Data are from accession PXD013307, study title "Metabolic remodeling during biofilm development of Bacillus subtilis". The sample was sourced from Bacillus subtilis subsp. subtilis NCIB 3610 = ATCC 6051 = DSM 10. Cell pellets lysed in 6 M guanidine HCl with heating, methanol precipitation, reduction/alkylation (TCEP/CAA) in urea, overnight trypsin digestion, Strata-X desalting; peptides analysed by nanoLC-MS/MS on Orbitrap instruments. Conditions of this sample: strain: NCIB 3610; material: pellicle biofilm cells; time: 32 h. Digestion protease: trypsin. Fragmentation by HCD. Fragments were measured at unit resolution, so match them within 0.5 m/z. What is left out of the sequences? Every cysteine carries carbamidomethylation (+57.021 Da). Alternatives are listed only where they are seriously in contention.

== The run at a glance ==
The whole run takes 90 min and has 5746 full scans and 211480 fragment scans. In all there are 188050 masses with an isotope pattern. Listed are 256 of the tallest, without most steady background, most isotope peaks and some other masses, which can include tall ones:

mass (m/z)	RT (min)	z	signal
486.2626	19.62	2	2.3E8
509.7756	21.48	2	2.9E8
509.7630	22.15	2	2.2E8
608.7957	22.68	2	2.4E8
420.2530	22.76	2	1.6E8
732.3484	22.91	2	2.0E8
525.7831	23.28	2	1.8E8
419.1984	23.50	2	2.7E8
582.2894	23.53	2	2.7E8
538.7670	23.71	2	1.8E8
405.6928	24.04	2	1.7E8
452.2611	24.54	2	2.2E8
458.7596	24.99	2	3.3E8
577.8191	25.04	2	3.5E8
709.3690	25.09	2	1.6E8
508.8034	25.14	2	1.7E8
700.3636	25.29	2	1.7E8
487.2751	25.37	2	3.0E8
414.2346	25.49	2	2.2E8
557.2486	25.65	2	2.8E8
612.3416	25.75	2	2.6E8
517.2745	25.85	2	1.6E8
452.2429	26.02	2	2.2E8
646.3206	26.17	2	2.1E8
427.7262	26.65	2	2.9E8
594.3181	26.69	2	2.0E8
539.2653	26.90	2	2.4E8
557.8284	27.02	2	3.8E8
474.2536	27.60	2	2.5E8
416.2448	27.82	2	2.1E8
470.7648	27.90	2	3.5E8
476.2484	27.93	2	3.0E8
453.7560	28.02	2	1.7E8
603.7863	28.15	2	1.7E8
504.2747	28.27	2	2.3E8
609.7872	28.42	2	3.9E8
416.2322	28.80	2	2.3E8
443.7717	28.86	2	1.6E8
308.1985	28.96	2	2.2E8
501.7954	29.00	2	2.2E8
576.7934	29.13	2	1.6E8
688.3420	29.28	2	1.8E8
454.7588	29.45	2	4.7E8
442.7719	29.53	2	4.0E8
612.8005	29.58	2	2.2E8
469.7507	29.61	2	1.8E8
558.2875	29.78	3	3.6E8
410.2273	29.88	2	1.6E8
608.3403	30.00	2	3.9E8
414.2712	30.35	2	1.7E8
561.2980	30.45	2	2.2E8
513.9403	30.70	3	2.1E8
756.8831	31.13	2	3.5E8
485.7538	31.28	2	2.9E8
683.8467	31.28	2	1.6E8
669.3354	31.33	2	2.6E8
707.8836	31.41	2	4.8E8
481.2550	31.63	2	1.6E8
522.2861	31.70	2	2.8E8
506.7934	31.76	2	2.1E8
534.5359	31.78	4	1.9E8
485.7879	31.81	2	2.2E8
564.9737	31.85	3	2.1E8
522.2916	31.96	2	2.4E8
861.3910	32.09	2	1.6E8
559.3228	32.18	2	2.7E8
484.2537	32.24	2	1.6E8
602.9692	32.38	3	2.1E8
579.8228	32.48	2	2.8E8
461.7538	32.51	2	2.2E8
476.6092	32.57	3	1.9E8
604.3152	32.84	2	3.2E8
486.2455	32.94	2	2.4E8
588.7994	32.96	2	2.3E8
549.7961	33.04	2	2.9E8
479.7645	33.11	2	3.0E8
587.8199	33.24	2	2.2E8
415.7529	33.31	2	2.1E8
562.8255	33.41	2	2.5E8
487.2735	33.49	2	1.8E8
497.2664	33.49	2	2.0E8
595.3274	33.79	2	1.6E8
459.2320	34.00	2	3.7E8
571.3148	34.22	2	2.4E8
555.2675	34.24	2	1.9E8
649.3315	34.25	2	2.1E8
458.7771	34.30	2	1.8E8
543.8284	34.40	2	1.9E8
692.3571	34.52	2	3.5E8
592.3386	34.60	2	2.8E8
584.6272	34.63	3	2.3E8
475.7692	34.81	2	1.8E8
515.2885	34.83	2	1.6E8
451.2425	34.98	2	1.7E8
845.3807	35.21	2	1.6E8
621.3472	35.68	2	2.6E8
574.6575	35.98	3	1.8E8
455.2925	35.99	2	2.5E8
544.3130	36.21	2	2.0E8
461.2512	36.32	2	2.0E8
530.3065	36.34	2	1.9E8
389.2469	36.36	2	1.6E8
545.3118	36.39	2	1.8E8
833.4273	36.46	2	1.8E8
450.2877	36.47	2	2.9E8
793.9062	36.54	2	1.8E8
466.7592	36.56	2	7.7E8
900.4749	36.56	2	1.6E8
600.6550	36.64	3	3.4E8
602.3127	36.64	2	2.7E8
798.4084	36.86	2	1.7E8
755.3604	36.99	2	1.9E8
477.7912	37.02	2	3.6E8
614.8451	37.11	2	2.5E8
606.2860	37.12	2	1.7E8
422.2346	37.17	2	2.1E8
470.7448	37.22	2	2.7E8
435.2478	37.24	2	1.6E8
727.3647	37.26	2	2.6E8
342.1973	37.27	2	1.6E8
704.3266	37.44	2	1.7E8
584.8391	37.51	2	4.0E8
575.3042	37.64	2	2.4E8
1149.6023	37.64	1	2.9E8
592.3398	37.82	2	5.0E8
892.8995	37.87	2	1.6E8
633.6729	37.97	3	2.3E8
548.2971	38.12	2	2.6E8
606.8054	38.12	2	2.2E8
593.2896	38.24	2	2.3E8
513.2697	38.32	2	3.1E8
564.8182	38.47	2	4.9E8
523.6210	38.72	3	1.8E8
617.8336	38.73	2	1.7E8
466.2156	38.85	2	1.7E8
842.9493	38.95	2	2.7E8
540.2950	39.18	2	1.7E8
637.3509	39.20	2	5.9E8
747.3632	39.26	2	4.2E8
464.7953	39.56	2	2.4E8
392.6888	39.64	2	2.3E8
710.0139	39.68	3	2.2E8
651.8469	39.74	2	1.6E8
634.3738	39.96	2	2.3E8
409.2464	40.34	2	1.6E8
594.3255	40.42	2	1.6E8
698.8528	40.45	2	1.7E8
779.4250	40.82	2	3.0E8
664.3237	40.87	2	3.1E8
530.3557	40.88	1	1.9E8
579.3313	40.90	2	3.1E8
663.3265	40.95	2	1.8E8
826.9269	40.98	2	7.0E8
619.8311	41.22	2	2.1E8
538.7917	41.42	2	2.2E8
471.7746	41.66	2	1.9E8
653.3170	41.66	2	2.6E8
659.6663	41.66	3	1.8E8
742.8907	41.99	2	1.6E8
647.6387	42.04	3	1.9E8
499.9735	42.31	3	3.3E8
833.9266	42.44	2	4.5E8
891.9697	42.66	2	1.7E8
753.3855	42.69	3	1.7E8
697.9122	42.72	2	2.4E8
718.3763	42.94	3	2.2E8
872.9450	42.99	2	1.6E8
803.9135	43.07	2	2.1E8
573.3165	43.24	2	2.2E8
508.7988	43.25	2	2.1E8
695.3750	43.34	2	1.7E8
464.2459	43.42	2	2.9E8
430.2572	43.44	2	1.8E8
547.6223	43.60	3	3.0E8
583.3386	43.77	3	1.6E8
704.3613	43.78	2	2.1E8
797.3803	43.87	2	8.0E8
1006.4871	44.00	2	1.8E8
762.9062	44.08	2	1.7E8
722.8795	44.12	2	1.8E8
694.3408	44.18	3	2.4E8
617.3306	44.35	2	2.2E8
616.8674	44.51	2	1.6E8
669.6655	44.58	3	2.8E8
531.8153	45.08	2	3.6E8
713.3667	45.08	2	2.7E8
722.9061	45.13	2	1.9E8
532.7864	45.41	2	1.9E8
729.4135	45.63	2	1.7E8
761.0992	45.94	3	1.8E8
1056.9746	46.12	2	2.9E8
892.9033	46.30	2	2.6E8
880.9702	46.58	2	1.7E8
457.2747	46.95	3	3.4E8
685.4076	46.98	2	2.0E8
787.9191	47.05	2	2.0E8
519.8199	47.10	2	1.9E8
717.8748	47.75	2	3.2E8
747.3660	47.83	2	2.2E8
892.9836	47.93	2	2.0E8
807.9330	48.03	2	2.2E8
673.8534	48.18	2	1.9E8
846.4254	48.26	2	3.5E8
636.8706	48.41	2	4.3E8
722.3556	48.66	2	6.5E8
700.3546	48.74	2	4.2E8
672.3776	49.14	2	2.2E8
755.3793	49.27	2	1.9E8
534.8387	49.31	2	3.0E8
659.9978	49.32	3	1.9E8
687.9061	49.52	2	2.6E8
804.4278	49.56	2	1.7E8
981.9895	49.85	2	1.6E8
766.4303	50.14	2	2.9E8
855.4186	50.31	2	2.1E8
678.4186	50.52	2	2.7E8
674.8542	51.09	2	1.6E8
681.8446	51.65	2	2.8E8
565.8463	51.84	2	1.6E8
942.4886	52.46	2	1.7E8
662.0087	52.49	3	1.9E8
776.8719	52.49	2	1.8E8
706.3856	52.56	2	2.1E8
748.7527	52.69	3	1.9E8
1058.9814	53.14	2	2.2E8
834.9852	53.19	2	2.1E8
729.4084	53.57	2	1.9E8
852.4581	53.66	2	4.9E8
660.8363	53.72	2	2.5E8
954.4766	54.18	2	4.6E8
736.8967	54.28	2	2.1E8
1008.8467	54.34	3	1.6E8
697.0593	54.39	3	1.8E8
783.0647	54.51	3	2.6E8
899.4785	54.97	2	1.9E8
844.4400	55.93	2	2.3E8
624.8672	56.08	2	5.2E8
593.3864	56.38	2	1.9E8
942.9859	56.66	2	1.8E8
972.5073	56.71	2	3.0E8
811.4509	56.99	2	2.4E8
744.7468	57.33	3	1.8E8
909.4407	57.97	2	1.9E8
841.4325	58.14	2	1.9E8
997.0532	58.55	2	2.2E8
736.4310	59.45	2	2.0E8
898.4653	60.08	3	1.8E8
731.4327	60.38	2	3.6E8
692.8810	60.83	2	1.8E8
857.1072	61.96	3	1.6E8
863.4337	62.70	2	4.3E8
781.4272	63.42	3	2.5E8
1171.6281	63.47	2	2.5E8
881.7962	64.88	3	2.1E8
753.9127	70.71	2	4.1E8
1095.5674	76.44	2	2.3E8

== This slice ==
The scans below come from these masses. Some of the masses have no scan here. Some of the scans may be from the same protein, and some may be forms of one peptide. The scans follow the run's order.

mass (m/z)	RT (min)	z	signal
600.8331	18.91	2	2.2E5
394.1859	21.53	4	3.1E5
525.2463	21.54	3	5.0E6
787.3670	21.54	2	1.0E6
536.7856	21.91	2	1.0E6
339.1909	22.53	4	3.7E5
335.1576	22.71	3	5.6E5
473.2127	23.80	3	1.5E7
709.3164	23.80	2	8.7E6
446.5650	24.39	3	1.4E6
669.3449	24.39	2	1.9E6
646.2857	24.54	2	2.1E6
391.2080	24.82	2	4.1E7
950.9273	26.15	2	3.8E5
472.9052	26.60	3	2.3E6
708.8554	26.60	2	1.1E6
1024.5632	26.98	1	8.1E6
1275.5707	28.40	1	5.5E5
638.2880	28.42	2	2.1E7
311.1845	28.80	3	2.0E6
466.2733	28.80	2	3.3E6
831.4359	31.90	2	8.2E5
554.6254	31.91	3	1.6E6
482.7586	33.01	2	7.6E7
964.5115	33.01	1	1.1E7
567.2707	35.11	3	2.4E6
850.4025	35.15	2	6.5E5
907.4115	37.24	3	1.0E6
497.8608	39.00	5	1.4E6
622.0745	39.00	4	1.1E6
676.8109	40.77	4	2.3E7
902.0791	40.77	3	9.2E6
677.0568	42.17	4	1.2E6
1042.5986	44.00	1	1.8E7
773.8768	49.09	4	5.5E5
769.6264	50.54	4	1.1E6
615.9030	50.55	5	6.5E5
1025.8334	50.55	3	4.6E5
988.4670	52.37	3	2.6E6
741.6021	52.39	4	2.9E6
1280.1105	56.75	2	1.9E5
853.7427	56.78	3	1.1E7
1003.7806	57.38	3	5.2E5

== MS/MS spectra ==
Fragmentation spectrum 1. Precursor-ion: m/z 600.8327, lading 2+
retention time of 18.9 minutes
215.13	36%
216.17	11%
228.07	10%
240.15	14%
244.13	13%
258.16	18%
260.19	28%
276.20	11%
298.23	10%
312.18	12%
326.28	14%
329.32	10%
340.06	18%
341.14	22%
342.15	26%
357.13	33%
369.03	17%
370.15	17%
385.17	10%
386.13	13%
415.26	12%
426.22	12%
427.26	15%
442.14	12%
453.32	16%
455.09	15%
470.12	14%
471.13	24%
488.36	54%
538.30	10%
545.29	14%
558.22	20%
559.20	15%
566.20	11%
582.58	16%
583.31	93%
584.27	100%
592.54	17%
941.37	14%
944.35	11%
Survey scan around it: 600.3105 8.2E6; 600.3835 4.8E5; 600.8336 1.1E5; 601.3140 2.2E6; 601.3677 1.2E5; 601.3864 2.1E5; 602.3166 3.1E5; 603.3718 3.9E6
Explained peaks:
357.13 → a(3)
260.19 → y(2)
941.37 → b(8)
240.15 → b(2)-NH3
442.14 → y(4)-H2O
944.35 → y(8)
385.17 → b(3)
Plausible peptides: {"KQQQEVAELK": "40%"}
From: Uncharacterized ABC transporter ATP-binding protein YfmM (yfmM, O34512), if the peptide is right

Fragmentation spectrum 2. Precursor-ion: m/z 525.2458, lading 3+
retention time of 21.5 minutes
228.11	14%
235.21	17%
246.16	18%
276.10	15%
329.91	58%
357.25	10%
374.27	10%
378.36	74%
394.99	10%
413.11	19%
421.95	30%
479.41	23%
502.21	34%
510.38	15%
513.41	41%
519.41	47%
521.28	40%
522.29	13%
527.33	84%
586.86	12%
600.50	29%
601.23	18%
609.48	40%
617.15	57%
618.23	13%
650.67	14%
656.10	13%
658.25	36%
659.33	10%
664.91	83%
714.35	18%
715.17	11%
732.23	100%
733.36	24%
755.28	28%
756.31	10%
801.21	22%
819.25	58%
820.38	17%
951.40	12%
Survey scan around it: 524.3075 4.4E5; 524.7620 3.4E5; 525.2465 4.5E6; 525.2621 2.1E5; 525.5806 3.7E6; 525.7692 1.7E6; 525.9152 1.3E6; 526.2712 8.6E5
Explained peaks:
732.23 → b(6)
527.33 → b(9)++
664.91 → b(11)++
378.36 → y(6)++
329.91 → y(5)++
819.25 → b(7)
617.15 → b(5)
519.41 → precursor-H2O+++
521.28 → y(4)
658.25 → y(5)
502.21 → b(4)
421.95 → y(7)++
755.28 → y(6)
733.36 → b(6) M+1
479.41 → y(8)++
801.21 → b(7)-H2O
246.16 → y(2)
601.23 → b(10)++
714.35 → b(12)++
820.38 → b(7) M+1
228.11 → y(2)-H2O
618.23 → b(5) M+1
522.29 → y(4) M+1
659.33 → y(5) M+1
756.31 → y(6) M+1
374.27 → y(3)
Plausible peptides: {"RETDDDSPHFQVK": "99%"}
From: Uncharacterized protein YukJ (yukJ, C0SPB1)

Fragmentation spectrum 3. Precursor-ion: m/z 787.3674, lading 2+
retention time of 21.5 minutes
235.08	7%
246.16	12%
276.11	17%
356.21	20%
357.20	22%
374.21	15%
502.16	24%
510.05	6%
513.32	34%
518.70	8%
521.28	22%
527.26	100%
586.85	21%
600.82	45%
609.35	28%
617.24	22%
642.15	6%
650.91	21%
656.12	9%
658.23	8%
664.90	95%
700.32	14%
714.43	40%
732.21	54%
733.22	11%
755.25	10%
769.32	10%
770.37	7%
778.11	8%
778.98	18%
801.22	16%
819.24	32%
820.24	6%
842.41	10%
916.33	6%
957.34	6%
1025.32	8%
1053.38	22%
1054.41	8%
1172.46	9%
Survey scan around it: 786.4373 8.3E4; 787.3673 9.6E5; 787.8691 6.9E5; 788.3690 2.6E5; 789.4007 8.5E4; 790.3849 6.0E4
Same neutral mass as scan 2, in a different charge state and at about the same time. The peaks in common include that scan's b(10)++, b(11)++, b(12)++, y(2), y(3), y(4), y(5) and y(6).
Explained peaks:
527.26 → b(9)++
664.90 → b(11)++
732.21 → b(6)
600.82 → b(10)++
714.43 → b(12)++
819.24 → b(7)
502.16 → b(4)
617.24 → b(5)
1053.38 → b(9)
521.28 → y(4)
357.20 → y(3)-NH3
356.21 → y(3)-H2O
801.22 → b(7)-H2O
374.21 → y(3)
700.32 → y(12)-H2O++
246.16 → y(2)
733.22 → b(6) M+1
842.41 → y(7)
755.25 → y(6)
1172.46 → a(10)
658.23 → y(5)
1025.32 → a(9)
820.24 → b(7) M+1
916.33 → b(8)
957.34 → y(8)
Plausible peptides: {"RETDDDSPHFQVK": "99%"}
From: Uncharacterized protein YukJ (yukJ, C0SPB1)

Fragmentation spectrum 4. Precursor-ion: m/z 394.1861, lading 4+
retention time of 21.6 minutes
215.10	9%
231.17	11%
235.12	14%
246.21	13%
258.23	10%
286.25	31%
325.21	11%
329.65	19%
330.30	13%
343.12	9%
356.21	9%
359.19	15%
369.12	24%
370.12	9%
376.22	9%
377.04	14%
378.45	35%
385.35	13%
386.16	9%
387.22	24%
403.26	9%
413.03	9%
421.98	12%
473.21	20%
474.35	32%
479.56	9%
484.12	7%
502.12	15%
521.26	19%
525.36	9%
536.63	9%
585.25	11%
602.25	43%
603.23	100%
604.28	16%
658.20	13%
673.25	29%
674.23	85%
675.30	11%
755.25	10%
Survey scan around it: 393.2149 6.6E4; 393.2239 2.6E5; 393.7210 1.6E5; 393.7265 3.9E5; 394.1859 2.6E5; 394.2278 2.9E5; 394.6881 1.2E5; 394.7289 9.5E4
Same neutral mass as scan 2, in a different charge state and at about the same time. Shared peaks include that scan's b(4), y(2), y(4), y(5), y(6), y(6)++, y(7)++ and y(8)++.
Explained peaks:
378.45 → y(6)++
286.25 → b(2)
387.22 → b(3)
521.26 → y(4)
359.19 → a(3)
502.12 → b(4)
658.20 → y(5)
246.21 → y(2)
421.98 → y(7)++
755.25 → y(6)
258.23 → a(2)
356.21 → y(3)-H2O
479.56 → y(8)++
536.63 → y(9)++
484.12 → b(4)-H2O
Plausible peptides: {"RETDDDSPHFQVK": "99%"}
From: Uncharacterized protein YukJ (yukJ, C0SPB1)

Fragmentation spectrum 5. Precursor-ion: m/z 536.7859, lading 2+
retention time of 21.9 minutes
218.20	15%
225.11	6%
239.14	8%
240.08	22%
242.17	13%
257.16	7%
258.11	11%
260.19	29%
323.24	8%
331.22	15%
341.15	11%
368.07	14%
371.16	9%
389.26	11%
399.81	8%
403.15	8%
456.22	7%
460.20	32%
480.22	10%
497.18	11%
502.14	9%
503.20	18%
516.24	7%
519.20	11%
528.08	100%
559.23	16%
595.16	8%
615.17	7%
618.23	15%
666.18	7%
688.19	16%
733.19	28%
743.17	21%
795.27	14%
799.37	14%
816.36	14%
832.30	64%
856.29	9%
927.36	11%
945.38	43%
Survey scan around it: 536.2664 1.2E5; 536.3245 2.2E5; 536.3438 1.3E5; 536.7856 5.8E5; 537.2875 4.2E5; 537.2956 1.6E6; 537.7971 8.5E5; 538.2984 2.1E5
Explained peaks:
528.08 → precursor-H2O++
460.20 → y(4)
260.19 → y(2)
240.08 → b(2)-NH3
688.19 → y(6)
559.23 → y(5)
368.07 → b(3)-NH3
816.36 → y(7)
795.27 → b(7)-H2O
799.37 → y(7)-NH3
242.17 → y(2)-H2O
497.18 → b(4)-NH3
389.26 → y(3)
927.36 → y(8)-NH3
371.16 → y(3)-H2O
595.16 → b(5)-H2O
239.14 → b(2)-H2O
666.18 → b(6)-H2O
257.16 → b(2)
Plausible peptides: {"QQQEVAELK": "99%"}
From: Uncharacterized ABC transporter ATP-binding protein YfmM (yfmM, O34512)

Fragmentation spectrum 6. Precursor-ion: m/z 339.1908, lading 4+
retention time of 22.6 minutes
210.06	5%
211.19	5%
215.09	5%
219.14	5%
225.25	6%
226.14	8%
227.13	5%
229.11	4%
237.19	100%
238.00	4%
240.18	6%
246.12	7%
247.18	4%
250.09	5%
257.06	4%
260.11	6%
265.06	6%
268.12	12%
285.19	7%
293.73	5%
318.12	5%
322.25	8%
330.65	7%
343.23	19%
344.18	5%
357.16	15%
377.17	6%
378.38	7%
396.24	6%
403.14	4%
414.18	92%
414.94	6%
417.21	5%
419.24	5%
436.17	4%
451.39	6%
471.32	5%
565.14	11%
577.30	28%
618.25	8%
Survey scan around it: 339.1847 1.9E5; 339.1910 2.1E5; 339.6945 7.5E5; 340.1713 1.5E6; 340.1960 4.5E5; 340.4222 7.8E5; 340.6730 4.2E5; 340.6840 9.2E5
Explained peaks:
343.23 → y(3)
565.14 → y(9)++
226.14 → b(2)
246.12 → y(2)
471.32 → y(4)
Plausible peptides: {"PKPEFHFKPAR": "90%"}
From: Uncharacterized ABC transporter ATP-binding protein YfmM (yfmM, O34512)

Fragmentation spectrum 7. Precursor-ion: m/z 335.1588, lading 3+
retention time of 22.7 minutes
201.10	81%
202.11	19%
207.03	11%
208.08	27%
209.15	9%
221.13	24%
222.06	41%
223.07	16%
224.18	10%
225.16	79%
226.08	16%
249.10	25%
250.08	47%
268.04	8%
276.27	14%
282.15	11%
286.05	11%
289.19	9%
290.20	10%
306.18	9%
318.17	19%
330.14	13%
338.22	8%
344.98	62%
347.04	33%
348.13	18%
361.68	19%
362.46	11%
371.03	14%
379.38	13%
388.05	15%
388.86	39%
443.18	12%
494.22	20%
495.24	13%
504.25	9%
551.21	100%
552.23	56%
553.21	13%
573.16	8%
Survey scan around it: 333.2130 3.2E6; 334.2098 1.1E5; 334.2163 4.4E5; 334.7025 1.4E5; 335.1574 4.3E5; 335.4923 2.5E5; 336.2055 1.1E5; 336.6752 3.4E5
Explained peaks:
551.21 → y(5)
201.10 → a(2)
344.98 → y(6)++
347.04 → y(3)
494.22 → y(4)
388.05 → y(7)++
276.27 → y(5)++
290.20 → y(2)
Plausible peptides: {"DLSHGFGDR": "99%"}
From: Uncharacterized ABC transporter ATP-binding protein YfmM (yfmM, O34512)

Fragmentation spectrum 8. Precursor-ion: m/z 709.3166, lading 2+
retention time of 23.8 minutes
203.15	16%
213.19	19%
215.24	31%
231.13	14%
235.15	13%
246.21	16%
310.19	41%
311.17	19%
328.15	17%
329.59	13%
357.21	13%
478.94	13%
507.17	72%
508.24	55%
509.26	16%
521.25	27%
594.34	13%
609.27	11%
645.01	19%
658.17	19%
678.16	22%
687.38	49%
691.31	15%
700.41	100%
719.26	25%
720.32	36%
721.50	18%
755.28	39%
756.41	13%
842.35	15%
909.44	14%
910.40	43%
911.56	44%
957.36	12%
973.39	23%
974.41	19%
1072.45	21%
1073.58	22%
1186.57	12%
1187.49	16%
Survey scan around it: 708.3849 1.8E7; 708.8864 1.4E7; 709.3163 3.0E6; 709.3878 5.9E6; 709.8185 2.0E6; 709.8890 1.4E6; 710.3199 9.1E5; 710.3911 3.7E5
Compared with scan 4, this peptide measures about 156.10 Da lighter. Shared peaks include that scan's y(2), y(4), y(5) and y(6). Shifted by that mass: scan 4's b(3) to 231.13 (b(2) here).
Explained peaks:
700.41 → precursor-H2O++
755.28 → y(6)
521.25 → y(4)
1072.45 → y(9)
645.01 → y(11)++ or b(6)-H2O
213.19 → b(2)-H2O
658.17 → y(5)
328.15 → b(3)-H2O
246.21 → y(2)
1187.49 → y(10)
203.15 → a(2)
842.35 → y(7)
231.13 → b(2)
756.41 → y(6) M+1
594.34 → y(10)++
357.21 → y(3)-NH3
957.36 → y(8)
Plausible peptides: {"ETDDDSPHFQVK": "99%"}
From: Uncharacterized protein YukJ (yukJ, C0SPB1)

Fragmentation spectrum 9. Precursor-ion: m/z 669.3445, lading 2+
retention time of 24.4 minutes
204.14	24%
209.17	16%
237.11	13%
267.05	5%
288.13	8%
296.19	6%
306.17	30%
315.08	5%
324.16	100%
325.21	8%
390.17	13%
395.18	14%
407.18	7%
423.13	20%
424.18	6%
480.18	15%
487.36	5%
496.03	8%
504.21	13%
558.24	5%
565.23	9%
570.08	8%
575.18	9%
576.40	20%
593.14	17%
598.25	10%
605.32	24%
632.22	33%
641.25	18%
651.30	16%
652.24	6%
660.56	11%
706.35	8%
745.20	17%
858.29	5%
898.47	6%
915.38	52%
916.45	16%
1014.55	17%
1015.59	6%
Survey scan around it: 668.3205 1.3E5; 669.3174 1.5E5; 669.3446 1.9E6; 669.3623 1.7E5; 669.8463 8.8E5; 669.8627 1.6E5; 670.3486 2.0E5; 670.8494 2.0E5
Explained peaks:
324.16 → b(3)
915.38 → y(10)
632.22 → y(7)
306.17 → b(3)-H2O
204.14 → y(2)
576.40 → y(12)++
423.13 → b(4)
641.25 → y(13)++
1014.55 → y(11)
593.14 → b(6)
745.20 → y(8) or b(8)-H2O
916.45 → y(10) M+1
480.18 → b(5)
395.18 → a(4)
504.21 → y(5)
390.17 → y(4)
660.56 → precursor-H2O++
575.18 → y(6)
565.23 → a(6)
706.35 → b(7)
1015.59 → y(11) M+1
424.18 → b(4) M+1
898.47 → y(10)-NH3
296.19 → a(3)
558.24 → y(6)-NH3
315.08 → y(3)-H2O
858.29 → y(9)
Plausible peptides: {"GEHVGLIGANGEGK": "99%"}
From: Uncharacterized ABC transporter ATP-binding protein YfmM (yfmM, O34512)

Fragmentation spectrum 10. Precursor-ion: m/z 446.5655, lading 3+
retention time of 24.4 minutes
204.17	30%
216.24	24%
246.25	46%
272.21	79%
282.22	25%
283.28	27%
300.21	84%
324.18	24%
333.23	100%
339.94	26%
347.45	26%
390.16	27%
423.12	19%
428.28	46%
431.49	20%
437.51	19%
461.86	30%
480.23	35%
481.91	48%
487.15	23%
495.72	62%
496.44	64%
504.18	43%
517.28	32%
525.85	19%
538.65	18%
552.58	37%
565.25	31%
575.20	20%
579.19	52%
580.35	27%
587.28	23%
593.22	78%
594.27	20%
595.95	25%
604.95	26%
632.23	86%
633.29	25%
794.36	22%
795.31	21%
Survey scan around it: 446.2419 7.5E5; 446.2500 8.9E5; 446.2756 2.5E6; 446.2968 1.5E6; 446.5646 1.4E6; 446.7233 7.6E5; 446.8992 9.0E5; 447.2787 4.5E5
Same neutral mass as scan 9, in a different charge state and at about the same time. The peaks in common include scan 9's b(4), b(5), b(6), y(2), y(4), y(5), y(6) and y(7).
Explained peaks:
333.23 → y(3)
632.23 → y(7)
593.22 → b(6)
504.18 → y(5)
480.23 → b(5)
204.17 → y(2)
390.16 → y(4)
633.29 → y(7) M+1
324.18 → b(3)
587.28 → b(13)-H2O++
487.15 → y(5)-NH3
575.20 → y(6)
594.27 → b(6) M+1
423.12 → b(4)
Plausible peptides: {"GEHVGLIGANGEGK": "99%"}
From: Uncharacterized ABC transporter ATP-binding protein YfmM (yfmM, O34512)

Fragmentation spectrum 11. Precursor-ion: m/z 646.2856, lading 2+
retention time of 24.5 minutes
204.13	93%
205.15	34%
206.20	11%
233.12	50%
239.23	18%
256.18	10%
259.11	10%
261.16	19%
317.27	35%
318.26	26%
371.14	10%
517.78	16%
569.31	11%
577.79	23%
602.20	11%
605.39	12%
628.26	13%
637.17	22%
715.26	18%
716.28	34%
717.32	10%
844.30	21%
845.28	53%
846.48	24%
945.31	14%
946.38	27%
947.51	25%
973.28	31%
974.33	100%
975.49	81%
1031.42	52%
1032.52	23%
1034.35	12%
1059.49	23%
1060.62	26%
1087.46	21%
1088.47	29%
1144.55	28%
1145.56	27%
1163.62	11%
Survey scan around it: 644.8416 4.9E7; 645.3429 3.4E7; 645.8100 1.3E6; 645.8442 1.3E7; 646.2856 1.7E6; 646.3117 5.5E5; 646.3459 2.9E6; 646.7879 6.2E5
Explained peaks:
974.33 → y(7)
845.28 → y(6)
1031.42 → y(8)
233.12 → a(2)
716.28 → y(5)
1144.55 → y(9)
846.48 → y(6) M+1
1032.52 → y(8) M+1
637.17 → precursor-H2O++
261.16 → b(2)
602.20 → y(4)
717.32 → y(5) M+1
Plausible peptides: {"M[+15.9949]LGEENTYYR": "99%"}
From: Uncharacterized protein YukJ (yukJ, C0SPB1)

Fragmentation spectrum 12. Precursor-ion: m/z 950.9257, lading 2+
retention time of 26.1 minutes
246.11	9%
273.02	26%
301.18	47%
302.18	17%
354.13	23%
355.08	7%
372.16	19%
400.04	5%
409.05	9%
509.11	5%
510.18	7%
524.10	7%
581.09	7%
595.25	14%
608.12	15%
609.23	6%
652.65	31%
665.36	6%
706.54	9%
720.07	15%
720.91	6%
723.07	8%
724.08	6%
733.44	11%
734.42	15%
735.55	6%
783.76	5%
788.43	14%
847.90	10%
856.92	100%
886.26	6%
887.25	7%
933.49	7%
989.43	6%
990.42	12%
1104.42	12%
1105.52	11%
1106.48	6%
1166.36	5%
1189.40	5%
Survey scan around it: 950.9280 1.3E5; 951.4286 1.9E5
Explained peaks: none
Plausible peptides: unassigned

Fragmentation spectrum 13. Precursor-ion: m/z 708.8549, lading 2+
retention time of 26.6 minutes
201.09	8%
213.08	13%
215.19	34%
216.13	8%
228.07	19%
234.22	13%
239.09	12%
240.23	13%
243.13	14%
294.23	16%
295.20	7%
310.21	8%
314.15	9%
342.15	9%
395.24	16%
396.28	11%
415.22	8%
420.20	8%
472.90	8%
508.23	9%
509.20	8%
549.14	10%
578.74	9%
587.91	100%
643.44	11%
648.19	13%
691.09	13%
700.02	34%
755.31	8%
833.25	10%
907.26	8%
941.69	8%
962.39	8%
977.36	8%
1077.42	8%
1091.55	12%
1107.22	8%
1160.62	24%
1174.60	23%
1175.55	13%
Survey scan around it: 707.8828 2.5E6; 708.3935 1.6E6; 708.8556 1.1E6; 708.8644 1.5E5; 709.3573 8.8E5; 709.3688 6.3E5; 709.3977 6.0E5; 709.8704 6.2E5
Explained peaks:
587.91 → y(10)++
215.19 → a(2)
700.02 → precursor-H2O++
1174.60 → y(10)
243.13 → b(2)
1175.55 → y(10) M+1
234.22 → y(2)
648.19 → y(5)
643.44 → y(11)-H2O++
549.14 → y(4)
833.25 → y(7)
578.74 → y(10)-H2O++
962.39 → y(8)
1077.42 → y(9)
420.20 → y(3)
472.90 → y(8)-H2O++
Plausible peptides: {"LEPDEGKVEWSK": "99%"}
From: Uncharacterized ABC transporter ATP-binding protein YfmM (yfmM, O34512)

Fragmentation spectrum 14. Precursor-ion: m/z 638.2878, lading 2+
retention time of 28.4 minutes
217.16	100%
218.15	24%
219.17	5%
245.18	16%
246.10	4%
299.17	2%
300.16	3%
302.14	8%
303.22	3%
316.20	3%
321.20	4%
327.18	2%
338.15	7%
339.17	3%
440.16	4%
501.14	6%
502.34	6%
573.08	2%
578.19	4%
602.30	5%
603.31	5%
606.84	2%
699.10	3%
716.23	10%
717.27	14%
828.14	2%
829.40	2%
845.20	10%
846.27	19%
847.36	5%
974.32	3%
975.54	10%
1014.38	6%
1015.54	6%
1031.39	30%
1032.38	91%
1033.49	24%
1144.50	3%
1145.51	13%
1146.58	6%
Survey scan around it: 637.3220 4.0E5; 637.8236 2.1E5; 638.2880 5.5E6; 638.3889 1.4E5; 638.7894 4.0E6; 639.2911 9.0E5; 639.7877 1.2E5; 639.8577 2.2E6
Against scan 11, the neutral mass is about 16.00 Da lighter. Recurring here: scan 11's y(4), y(5), y(6), y(7), y(8) and y(9). Shifted by that mass: scan 11's b(2) to 245.18.
Explained peaks:
217.16 → a(2)
1031.39 → y(8)
245.18 → b(2)
845.20 → y(6)
716.23 → y(5)
302.14 → b(3)
338.15 → y(2)
1014.38 → y(8)-NH3
501.14 → y(3)
602.30 → y(4)
321.20 → y(2)-NH3
974.32 → y(7)
1144.50 → y(9)
Plausible peptides: {"MLGEENTYYR": "99%"}
From: Uncharacterized protein YukJ (yukJ, C0SPB1)

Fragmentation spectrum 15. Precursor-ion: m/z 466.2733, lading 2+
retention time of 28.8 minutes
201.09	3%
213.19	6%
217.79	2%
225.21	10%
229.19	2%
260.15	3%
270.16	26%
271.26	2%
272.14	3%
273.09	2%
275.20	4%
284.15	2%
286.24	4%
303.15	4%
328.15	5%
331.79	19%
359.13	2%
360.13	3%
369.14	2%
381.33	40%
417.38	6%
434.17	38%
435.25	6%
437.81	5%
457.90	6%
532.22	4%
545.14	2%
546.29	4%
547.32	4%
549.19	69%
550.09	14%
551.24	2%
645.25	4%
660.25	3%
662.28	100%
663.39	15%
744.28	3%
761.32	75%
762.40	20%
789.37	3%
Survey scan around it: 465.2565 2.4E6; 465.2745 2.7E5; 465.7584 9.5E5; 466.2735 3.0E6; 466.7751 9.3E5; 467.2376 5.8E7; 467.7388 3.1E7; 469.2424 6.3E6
Explained peaks:
662.28 → y(5)
761.32 → y(6)
549.19 → y(4)
381.33 → y(6)++
434.17 → y(3)
270.16 → b(3)
762.40 → y(6) M+1
331.79 → y(5)++
663.39 → y(5) M+1
550.09 → y(4) M+1
435.25 → y(3) M+1
437.81 → y(7)++
275.20 → y(4)++
303.15 → y(2)
532.22 → y(4)-NH3
645.25 → y(5)-NH3
744.28 → y(6)-NH3
Plausible peptides: {"GIVLDMKR": "99%"}
From: Uncharacterized protein YukJ (yukJ, C0SPB1)

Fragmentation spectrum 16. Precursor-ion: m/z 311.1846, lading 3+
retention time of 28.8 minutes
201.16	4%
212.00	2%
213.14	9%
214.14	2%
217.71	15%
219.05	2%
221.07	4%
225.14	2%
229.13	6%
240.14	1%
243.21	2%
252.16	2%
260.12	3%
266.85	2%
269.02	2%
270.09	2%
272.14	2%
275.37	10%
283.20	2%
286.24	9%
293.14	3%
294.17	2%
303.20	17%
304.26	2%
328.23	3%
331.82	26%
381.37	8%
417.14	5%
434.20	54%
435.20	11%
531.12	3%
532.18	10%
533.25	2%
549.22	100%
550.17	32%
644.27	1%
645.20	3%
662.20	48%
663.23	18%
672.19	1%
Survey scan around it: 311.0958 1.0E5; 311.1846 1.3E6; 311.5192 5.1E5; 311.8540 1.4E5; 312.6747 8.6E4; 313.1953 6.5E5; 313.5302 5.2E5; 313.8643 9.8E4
Same neutral mass as scan 15, in a different charge state and at about the same time. Shared peaks include scan 15's b(3), y(2), y(3), y(4), y(4)++, y(5), y(5)++ and y(6)++.
Explained peaks:
549.22 → y(4)
434.20 → y(3)
662.20 → y(5)
550.17 → y(4) M+1
331.82 → y(5)++
663.23 → y(5) M+1
303.20 → y(2)
217.71 → y(3)++
435.20 → y(3) M+1
275.37 → y(4)++
532.18 → y(4)-NH3
381.37 → y(6)++
417.14 → y(3)-NH3
270.09 → b(3)
533.25 → y(4)-NH3 M+1
Plausible peptides: {"GIVLDMKR": "99%"}
From: Uncharacterized protein YukJ (yukJ, C0SPB1)

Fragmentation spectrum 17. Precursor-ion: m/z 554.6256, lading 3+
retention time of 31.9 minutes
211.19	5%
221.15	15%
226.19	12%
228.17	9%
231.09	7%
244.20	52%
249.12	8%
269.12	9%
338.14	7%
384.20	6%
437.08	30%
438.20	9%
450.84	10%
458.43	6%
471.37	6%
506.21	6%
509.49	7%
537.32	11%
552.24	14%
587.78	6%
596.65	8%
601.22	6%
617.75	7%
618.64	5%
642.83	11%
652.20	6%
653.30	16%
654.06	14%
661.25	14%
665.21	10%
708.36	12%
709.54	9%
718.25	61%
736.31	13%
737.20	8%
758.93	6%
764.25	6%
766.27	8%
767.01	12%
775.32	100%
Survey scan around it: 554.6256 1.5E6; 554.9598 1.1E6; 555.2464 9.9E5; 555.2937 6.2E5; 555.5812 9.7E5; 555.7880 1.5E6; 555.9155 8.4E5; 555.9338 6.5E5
Explained peaks:
775.32 → y(13)++
718.25 → y(12)++
437.08 → y(3)
653.30 → y(11)++
552.24 → y(4)
736.31 → y(6)
665.21 → y(5)
228.17 → b(2)
438.20 → y(3) M+1
737.20 → y(6) M+1
617.75 → y(10)++
Plausible peptides: {"INEANREVALDYVR": "99%"}
From: Uncharacterized protein YukJ (yukJ, C0SPB1)

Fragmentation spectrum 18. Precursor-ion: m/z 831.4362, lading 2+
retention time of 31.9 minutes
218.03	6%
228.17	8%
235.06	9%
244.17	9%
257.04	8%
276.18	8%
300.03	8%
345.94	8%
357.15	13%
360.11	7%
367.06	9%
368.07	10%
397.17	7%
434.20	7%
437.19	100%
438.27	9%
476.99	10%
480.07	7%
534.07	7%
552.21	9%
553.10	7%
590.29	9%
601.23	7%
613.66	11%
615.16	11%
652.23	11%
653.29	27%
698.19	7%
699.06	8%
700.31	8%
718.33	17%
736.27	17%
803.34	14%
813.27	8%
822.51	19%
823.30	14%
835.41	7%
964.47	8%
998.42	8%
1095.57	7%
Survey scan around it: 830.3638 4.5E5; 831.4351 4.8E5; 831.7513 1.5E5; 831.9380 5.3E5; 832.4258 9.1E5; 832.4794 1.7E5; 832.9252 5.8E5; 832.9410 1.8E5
The same neutral mass as scan 17, in a different charge state and at about the same time. Shared peaks include scan 17's b(2), y(3), y(4), y(6) and y(11)++.
Explained peaks:
437.19 → y(3)
653.29 → y(11)++
822.51 → precursor-H2O++
736.27 → y(6)
718.33 → y(6)-H2O or y(12)++
357.15 → b(3)
438.27 → y(3) M+1
552.21 → y(4)
228.17 → b(2)
257.04 → y(2)-NH3
964.47 → y(8)
698.19 → b(6)
835.41 → y(7)
Plausible peptides: {"INEANREVALDYVR": "99%"}
From: Uncharacterized protein YukJ (yukJ, C0SPB1)

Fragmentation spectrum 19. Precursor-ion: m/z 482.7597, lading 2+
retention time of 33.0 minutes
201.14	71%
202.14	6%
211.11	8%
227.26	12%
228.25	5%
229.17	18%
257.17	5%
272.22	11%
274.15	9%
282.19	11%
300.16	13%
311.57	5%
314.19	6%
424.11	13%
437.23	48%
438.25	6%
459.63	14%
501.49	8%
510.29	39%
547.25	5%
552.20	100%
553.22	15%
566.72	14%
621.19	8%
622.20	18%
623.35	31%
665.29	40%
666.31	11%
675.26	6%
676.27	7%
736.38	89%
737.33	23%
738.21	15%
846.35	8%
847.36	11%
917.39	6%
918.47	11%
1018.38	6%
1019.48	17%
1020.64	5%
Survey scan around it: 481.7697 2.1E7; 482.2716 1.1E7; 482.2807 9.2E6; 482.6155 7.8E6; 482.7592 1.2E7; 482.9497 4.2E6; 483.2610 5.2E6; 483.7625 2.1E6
Compared with scan 17, this peptide measures about 697.35 Da lighter. Recurring here: that scan's y(3), y(4), y(5) and y(6).
Explained peaks:
552.20 → y(4)
736.38 → y(6)
201.14 → a(2)
437.23 → y(3)
665.29 → y(5)
510.29 → b(5)-H2O
737.33 → y(6) M+1
229.17 → b(2)
553.22 → y(4) M+1
300.16 → b(3)
666.31 → y(5) M+1
272.22 → a(3)
282.19 → b(3)-H2O
274.15 → y(2)
211.11 → b(2)-H2O
438.25 → y(3) M+1
257.17 → y(2)-NH3
Plausible peptides: {"EVALDYVR": "99%"}
From: Uncharacterized protein YukJ (yukJ, C0SPB1)

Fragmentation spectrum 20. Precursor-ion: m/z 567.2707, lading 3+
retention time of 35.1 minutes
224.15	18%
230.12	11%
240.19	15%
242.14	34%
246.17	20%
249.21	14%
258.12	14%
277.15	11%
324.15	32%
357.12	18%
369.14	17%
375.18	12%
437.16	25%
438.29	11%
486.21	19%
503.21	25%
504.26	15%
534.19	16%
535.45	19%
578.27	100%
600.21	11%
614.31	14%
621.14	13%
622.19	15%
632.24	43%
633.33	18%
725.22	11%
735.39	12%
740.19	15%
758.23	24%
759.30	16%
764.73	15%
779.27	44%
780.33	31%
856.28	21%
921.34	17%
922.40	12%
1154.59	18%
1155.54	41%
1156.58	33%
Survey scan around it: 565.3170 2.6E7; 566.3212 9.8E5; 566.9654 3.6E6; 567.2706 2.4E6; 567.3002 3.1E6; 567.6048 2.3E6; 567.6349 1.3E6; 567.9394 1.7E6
Explained peaks:
779.27 → y(6)
632.24 → y(5)
324.15 → b(3)
503.21 → y(4)
437.16 → b(4)
758.23 → b(7)
246.17 → y(2)
486.21 → y(4)-NH3
633.33 → y(5) M+1
357.12 → y(3)-H2O
921.34 → b(8)
614.31 → y(5)-H2O
922.40 → b(8) M+1
375.18 → y(3)
600.21 → b(5)
Plausible peptides: {"GEHIYTGYFEQEVK": "99%"}
From: Uncharacterized ABC transporter ATP-binding protein YfmM (yfmM, O34512)

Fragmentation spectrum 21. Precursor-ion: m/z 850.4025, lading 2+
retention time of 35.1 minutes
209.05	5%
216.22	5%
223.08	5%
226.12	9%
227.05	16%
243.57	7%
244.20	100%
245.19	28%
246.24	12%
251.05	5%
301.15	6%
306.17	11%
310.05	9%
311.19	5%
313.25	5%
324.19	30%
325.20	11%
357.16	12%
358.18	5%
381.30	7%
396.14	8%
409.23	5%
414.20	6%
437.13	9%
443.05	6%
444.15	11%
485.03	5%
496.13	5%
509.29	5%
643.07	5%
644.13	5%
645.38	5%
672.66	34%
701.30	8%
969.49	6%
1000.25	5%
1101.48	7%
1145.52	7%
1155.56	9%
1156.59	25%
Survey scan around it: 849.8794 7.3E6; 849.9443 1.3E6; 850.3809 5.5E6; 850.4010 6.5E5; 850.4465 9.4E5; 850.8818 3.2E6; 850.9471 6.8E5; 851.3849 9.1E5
Explained peaks:
324.19 → b(3)
357.16 → y(3)-H2O
306.17 → b(3)-H2O
437.13 → b(4)
701.30 → b(6)
409.23 → a(4)
Plausible peptides: {"GEHIYTGYFEQEVK": "90%"}
From: Uncharacterized ABC transporter ATP-binding protein YfmM (yfmM, O34512)

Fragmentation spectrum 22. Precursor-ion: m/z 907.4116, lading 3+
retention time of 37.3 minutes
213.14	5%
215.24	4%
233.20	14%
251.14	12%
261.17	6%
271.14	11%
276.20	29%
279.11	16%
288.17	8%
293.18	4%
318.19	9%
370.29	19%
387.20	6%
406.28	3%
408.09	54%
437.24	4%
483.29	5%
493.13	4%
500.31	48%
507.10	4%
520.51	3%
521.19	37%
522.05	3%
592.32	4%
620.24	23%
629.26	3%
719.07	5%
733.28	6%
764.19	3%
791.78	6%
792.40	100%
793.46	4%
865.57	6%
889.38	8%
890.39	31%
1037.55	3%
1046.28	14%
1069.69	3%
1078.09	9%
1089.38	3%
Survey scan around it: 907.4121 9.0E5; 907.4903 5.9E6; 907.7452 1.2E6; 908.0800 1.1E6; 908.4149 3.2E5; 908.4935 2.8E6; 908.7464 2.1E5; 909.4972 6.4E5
Explained peaks:
792.40 → b(14)++
276.20 → y(2)
233.20 → a(2)
318.19 → b(3)
1078.09 → y(19)++
261.17 → b(2)
437.24 → a(4)
Plausible peptides: {"IFGFTPTNGM[+15.9949]HNIHMNQGNAMDTR": "60%", "IFGFTPTNGMHNIHM[+15.9949]NQGNAMDTR": "25%"}
These differ only in where the modification sits.
From: Uncharacterized protein YukJ (yukJ, C0SPB1)

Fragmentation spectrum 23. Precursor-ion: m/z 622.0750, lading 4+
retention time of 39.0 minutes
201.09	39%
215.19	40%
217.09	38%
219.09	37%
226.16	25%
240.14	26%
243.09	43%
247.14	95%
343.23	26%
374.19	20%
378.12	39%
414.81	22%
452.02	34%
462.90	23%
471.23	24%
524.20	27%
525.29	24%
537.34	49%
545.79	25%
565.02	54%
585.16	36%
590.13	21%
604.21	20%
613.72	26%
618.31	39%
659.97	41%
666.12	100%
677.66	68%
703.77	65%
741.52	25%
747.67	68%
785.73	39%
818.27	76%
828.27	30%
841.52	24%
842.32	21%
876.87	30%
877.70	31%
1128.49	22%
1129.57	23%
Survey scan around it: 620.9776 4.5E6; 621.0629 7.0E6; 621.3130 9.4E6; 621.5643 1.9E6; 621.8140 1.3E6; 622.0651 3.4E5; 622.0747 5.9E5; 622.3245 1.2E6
Relative to scan 6, this peptide measures about 1131.54 Da heavier. Recurring here: scan 6's y(3), y(4) and y(9)++.
Explained peaks:
666.12 → y(17)+++
247.14 → b(2)
677.66 → y(11)++
747.67 → b(19)+++
703.77 → y(18)+++
565.02 → y(9)++
378.12 → b(3)
785.73 → y(20)+++
618.31 → y(5)
219.09 → a(2)
585.16 → y(15)+++
452.02 → y(11)+++ or y(7)++
876.87 → y(15)++
343.23 → y(3)
741.52 → y(12)++
841.52 → y(14)++
471.23 → y(4)
1128.49 → y(9)
Plausible peptides: {"MDMIELAAEKPKPEFHFKPAR": "99%"}
From: Uncharacterized ABC transporter ATP-binding protein YfmM (yfmM, O34512)

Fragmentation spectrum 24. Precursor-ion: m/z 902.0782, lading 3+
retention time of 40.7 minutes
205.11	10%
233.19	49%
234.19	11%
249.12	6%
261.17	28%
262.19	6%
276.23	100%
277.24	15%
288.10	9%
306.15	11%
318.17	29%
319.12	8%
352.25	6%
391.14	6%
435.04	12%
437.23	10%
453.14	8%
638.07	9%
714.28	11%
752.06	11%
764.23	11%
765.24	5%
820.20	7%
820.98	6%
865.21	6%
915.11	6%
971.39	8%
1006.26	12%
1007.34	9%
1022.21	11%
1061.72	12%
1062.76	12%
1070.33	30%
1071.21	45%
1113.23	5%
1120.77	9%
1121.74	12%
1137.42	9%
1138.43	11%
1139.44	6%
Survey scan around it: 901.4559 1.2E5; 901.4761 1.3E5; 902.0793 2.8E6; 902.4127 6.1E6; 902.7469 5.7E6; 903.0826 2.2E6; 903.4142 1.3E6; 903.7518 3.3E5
Explained peaks:
276.23 → y(2)
233.19 → a(2)
1070.33 → y(19)++
318.17 → b(3)
261.17 → b(2)
1006.26 → y(9)
764.23 → y(7) or b(7)
437.23 → a(4)
1007.34 → y(9) M+1
638.07 → y(11)++
1120.77 → y(20)++
1137.42 → y(10)
971.39 → b(17)++ or y(17)++
820.20 → y(14)++
391.14 → y(3)
Plausible peptides: {"IFGFTPTNGMHNIHMNQGNAMDTR": "99%"}
From: Uncharacterized protein YukJ (yukJ, C0SPB1)

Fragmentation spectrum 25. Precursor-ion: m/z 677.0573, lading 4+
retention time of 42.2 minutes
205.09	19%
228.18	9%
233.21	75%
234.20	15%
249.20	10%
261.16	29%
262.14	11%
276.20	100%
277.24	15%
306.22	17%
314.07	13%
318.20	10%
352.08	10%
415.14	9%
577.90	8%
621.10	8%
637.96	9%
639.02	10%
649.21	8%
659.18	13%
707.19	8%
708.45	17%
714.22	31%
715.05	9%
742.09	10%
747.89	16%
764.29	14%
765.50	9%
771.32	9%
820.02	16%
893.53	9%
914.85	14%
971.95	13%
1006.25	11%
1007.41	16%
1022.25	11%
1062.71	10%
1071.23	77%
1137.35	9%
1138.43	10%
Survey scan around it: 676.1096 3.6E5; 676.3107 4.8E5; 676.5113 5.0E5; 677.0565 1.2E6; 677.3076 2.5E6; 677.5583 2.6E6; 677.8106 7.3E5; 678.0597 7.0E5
Explained peaks:
276.20 → y(2)
233.21 → a(2)
714.22 → y(19)+++
261.16 → b(2)
747.89 → y(20)+++
1007.41 → y(9)
764.29 → y(7)
914.85 → y(16)++
659.18 → b(12)++
1022.25 → y(18)++
318.20 → b(3)
1138.43 → y(10)
707.19 → y(6) or b(13)-H2O++
Plausible peptides: {"IFGFTPTNGMHNIHMNQ[+0.9840]GNAMDTR": "25%", "IFGFTPTNGMHNIHMN[+0.9840]QGNAMDTR": "25%", "IFGFTPTN[+0.9840]GMHNIHMNQGNAMDTR": "20%", "IFGFTPTNGMHNIHMNQGN[+0.9840]AMDTR": "15%"}
These differ only in where the modification sits.
From: Uncharacterized protein YukJ (yukJ, C0SPB1)

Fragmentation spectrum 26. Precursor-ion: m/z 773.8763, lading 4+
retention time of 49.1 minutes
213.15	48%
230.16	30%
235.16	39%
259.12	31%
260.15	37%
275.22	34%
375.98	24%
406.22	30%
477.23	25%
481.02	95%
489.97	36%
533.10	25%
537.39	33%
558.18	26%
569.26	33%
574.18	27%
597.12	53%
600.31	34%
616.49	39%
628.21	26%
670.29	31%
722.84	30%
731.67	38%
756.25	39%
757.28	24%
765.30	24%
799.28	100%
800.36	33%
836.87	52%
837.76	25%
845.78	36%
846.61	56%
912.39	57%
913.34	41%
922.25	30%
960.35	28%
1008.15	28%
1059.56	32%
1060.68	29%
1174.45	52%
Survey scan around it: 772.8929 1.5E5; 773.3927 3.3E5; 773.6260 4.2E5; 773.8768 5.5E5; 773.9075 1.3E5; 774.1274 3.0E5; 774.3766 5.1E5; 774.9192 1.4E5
Explained peaks:
799.28 → y(6)
912.39 → y(7)
1174.45 → y(9)
913.34 → y(7) M+1
731.67 → b(13)++
489.97 → b(8)++
845.78 → b(15)++
275.22 → y(2)
569.26 → y(4)
800.36 → y(6) M+1
1059.56 → y(8)
670.29 → y(5)
922.25 → y(15)++
406.22 → y(3)
722.84 → b(13)-NH3++ or b(13)-H2O++
1008.15 → b(18)-H2O++
960.35 → b(8)-H2O
765.30 → b(20)+++
Plausible peptides: {"EM[+15.9949]KPLPHEITGPDNDLNDFIETYMKK via the M+1 peak": "95%"}
From: Uncharacterized protein YukJ (yukJ, C0SPB1)

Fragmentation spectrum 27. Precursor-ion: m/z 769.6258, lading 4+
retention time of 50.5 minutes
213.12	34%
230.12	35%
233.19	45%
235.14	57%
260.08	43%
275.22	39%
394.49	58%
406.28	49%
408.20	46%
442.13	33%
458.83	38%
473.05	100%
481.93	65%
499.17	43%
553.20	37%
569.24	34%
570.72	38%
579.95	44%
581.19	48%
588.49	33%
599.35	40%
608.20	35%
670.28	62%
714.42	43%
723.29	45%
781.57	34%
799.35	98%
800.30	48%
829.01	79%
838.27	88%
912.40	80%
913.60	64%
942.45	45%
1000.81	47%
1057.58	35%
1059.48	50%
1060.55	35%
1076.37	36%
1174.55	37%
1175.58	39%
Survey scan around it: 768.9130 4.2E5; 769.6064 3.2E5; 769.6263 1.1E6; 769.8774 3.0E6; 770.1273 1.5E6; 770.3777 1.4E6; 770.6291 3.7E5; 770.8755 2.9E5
Explained peaks:
799.35 → y(6)
838.27 → b(15)++
912.40 → y(7)
481.93 → b(8)++
670.28 → y(5)
1059.48 → y(8)
406.28 → y(3)
800.30 → y(6) M+1
1000.81 → y(17)++
723.29 → b(13)++
599.35 → b(5)
275.22 → y(2)
1174.55 → y(9)
1057.58 → y(18)++
1060.55 → y(8) M+1
569.24 → y(4)
Plausible peptides: {"EMKPLPHEITGPDNDLNDFIETYMKK": "99%"}
From: Uncharacterized protein YukJ (yukJ, C0SPB1)

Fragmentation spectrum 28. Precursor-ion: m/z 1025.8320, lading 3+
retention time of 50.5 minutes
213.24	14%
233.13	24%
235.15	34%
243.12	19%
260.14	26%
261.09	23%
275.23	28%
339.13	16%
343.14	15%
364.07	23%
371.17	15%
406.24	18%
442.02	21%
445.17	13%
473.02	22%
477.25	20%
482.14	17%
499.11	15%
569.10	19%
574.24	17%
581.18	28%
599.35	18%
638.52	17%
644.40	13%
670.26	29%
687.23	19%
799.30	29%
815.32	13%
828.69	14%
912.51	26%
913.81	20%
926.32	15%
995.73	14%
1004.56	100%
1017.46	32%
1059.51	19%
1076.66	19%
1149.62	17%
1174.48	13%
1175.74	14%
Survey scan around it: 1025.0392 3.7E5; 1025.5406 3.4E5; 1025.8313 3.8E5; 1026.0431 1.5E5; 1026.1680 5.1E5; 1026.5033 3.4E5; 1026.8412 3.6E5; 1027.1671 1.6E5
Same neutral mass as scan 27, in a different charge state and at about the same time. Shared peaks include that scan's b(5), y(2), y(3), y(5), y(6), y(7), y(8) and y(9).
Explained peaks:
670.26 → y(5)
799.30 → y(6)
275.23 → y(2)
912.51 → y(7)
233.13 → a(2)
243.12 → b(2)-H2O
1059.51 → y(8)
599.35 → b(5)
406.24 → y(3)
371.17 → b(3)-H2O
1174.48 → y(9)
Plausible peptides: {"EMKPLPHEITGPDNDLNDFIETYMKK": "90%"}
From: Uncharacterized protein YukJ (yukJ, C0SPB1)

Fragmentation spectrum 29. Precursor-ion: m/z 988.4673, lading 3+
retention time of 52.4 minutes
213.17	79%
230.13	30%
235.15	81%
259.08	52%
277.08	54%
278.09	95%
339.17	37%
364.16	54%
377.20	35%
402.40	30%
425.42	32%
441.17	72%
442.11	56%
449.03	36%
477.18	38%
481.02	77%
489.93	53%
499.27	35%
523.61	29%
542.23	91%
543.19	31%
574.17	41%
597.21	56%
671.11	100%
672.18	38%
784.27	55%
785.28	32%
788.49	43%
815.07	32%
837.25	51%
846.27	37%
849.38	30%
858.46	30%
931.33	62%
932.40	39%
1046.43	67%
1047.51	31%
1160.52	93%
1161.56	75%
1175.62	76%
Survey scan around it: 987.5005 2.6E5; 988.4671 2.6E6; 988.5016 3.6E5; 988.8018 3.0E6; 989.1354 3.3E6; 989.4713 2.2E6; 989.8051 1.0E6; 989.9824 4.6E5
Explained peaks:
278.09 → y(2)
1160.52 → y(9)
542.23 → y(4)
1161.56 → y(9) M+1
441.17 → y(3)
1046.43 → y(8)
931.33 → y(7)
784.27 → y(6)
277.08 → b(2)
489.93 → b(8)++
788.49 → b(14)++
932.40 → y(7) M+1
846.27 → b(15)++
377.20 → a(3)
785.28 → y(6) M+1
425.42 → b(7)++
1047.51 → y(8) M+1
543.19 → y(4) M+1
849.38 → b(7)
523.61 → y(8)++
Plausible peptides: {"EM[+15.9949]KPLPHEITGPDNDLNDFIETYMK": "99%"}
From: Uncharacterized protein YukJ (yukJ, C0SPB1)

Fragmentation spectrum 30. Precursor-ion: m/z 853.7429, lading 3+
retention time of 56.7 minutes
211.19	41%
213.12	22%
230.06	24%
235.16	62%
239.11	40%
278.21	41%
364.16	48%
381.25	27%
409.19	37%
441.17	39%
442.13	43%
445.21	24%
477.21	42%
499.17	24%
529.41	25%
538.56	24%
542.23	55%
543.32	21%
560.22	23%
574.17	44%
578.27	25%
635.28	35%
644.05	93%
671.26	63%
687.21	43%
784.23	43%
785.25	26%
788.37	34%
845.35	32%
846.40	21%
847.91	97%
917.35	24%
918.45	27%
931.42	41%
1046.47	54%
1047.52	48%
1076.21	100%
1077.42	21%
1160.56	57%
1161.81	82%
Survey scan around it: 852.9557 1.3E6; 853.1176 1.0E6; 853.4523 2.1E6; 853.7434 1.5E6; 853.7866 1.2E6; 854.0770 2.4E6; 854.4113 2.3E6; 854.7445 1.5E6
Against scan 29, this peptide measures about 404.17 Da lighter. The peaks in common include scan 29's y(2), y(3), y(4), y(6), y(7), y(8) and y(9). Moved by the same mass, divided by the ion's charge: scan 29's b(7) to 445.21 (b(4) here), b(15)++ to 644.05 (b(12)++ here).
Explained peaks:
847.91 → precursor-H2O+++
644.05 → b(12)++
671.26 → y(5)
1160.56 → y(9)
542.23 → y(4)
1046.47 → y(8)
574.17 → b(5)
687.21 → b(6)
784.23 → y(6)
278.21 → y(2)
931.42 → y(7)
211.19 → b(2)
441.17 → y(3)
788.37 → b(7)
845.35 → b(8)
785.25 → y(6) M+1
529.41 → b(10)++
445.21 → b(4)
846.40 → b(8) M+1
543.32 → y(4) M+1
Plausible peptides: {"PLPHEITGPDNDLNDFIETYMK": "99%"}
From: Uncharacterized protein YukJ (yukJ, C0SPB1)

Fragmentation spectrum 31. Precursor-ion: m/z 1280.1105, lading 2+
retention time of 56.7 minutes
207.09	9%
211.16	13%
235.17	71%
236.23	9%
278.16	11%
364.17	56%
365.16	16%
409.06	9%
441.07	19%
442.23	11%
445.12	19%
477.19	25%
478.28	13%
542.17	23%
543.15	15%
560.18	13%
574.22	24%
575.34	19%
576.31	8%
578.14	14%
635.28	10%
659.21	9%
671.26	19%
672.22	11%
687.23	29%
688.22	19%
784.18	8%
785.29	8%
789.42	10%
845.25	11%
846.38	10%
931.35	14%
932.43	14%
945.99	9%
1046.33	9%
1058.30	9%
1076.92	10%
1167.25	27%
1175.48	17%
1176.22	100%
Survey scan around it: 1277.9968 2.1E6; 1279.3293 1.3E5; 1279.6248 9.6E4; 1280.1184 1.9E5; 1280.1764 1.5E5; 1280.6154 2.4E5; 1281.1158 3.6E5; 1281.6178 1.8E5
Same neutral mass as scan 30, at another charge and at about the same time. Recurring here: that scan's b(8), y(2), y(3), y(4), y(5), y(6), y(7) and y(8).
Explained peaks:
687.23 → b(6)
574.22 → b(5)
542.17 → y(4)
671.26 → y(5)
445.12 → b(4)
441.07 → y(3)
931.35 → y(7)
211.16 → b(2)
278.16 → y(2)
845.25 → b(8)
672.22 → y(5) M+1
659.21 → a(6)
1046.33 → y(8)
784.18 → y(6)
Plausible peptides: {"PLPHEITGPDNDLNDFIETYMK": "99%"}
From: Uncharacterized protein YukJ (yukJ, C0SPB1)

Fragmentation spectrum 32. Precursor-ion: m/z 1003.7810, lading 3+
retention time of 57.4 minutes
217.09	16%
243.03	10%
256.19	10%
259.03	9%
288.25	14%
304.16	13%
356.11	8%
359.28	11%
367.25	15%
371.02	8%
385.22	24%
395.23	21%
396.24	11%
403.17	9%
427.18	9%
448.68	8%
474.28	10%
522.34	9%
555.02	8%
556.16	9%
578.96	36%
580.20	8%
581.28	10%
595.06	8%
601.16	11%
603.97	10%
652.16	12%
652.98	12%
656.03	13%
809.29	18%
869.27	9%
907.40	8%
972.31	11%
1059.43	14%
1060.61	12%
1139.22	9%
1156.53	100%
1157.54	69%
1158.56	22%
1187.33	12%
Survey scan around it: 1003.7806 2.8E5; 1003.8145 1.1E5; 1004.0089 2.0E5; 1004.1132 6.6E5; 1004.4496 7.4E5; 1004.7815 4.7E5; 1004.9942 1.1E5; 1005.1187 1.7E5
Explained peaks:
1156.53 → y(9)
1157.54 → y(9) M+1
578.96 → y(9)++
809.29 → y(6)
288.25 → y(2)
1059.43 → y(8)
1187.33 → b(10)-H2O
972.31 → y(7)
556.16 → b(5)-NH3
Plausible peptides: {"ETNNNTCIEEVWSEFPSYTQYEIR": "90%"}
From: Uncharacterized ABC transporter ATP-binding protein YfmM (yfmM, O34512)

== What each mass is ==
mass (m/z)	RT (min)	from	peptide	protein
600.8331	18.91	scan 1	KQQQEVAELK (only a guess)	yfmM, if the peptide is right
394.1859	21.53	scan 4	RETDDDSPHFQVK	yukJ
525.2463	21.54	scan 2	RETDDDSPHFQVK	yukJ
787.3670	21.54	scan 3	RETDDDSPHFQVK	yukJ
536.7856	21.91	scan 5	QQQEVAELK	yfmM
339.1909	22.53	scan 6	PKPEFHFKPAR	yfmM
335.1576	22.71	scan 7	DLSHGFGDR	yfmM
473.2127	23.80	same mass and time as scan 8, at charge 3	ETDDDSPHFQVK	yukJ
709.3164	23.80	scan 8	ETDDDSPHFQVK	yukJ
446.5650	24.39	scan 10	GEHVGLIGANGEGK	yfmM
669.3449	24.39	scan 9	GEHVGLIGANGEGK	yfmM
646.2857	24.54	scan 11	M[+15.9949]LGEENTYYR	yukJ
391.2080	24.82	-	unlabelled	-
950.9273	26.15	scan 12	unlabelled	-
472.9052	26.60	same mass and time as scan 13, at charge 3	LEPDEGKVEWSK	yfmM
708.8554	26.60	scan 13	LEPDEGKVEWSK	yfmM
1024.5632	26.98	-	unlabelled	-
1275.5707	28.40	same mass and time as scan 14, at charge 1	MLGEENTYYR	yukJ
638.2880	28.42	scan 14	MLGEENTYYR	yukJ
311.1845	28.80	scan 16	GIVLDMKR	yukJ
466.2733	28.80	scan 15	GIVLDMKR	yukJ
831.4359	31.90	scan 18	INEANREVALDYVR	yukJ
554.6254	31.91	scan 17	INEANREVALDYVR	yukJ
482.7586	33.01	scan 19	EVALDYVR	yukJ
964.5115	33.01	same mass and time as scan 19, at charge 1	EVALDYVR	yukJ
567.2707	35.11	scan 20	GEHIYTGYFEQEVK	yfmM
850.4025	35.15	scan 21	GEHIYTGYFEQEVK	yfmM
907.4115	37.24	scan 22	IFGFTPTNGM[+15.9949]HNIHMNQGNAMDTR (site uncertain)	yukJ
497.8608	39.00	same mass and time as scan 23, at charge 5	MDMIELAAEKPKPEFHFKPAR	yfmM
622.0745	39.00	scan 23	MDMIELAAEKPKPEFHFKPAR	yfmM
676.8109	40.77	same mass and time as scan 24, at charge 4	IFGFTPTNGMHNIHMNQGNAMDTR	yukJ
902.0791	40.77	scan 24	IFGFTPTNGMHNIHMNQGNAMDTR	yukJ
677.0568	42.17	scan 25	IFGFTPTNGMHNIHMNQ[+0.9840]GNAMDTR (site uncertain)	yukJ
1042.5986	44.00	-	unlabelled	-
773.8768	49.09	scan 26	EM[+15.9949]KPLPHEITGPDNDLNDFIETYMKK via the M+1 peak	yukJ
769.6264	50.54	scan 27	EMKPLPHEITGPDNDLNDFIETYMKK	yukJ
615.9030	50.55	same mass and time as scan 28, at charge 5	EMKPLPHEITGPDNDLNDFIETYMKK	yukJ
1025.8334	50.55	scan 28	EMKPLPHEITGPDNDLNDFIETYMKK	yukJ
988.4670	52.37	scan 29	EM[+15.9949]KPLPHEITGPDNDLNDFIETYMK	yukJ
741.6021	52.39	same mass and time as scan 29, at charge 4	EM[+15.9949]KPLPHEITGPDNDLNDFIETYMK	yukJ
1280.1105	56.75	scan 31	PLPHEITGPDNDLNDFIETYMK	yukJ
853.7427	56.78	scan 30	PLPHEITGPDNDLNDFIETYMK	yukJ
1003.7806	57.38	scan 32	ETNNNTCIEEVWSEFPSYTQYEIR	yfmM

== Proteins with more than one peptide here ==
- Scans 2, 3, 4, 8, 11, 14, 15, 16, 17, 18, 19, 22, 24, 25, 26, 27, 28, 29, 30 and 31: 10 peptides of Uncharacterized protein YukJ (yukJ, C0SPB1). These scans cover residues 11-40, 80-93, 101-126 and 150-173 of its 225 residues.
- Scans 5, 6, 7, 9, 10, 13, 20, 21, 23 and 32: 8 peptides of Uncharacterized ABC transporter ATP-binding protein YfmM (yfmM, O34512). These scans cover residues 8-16, 29-42, 53-64, 265-273, 299-319 and 384-421 of its 518 residues. Scan 1 may belong here too.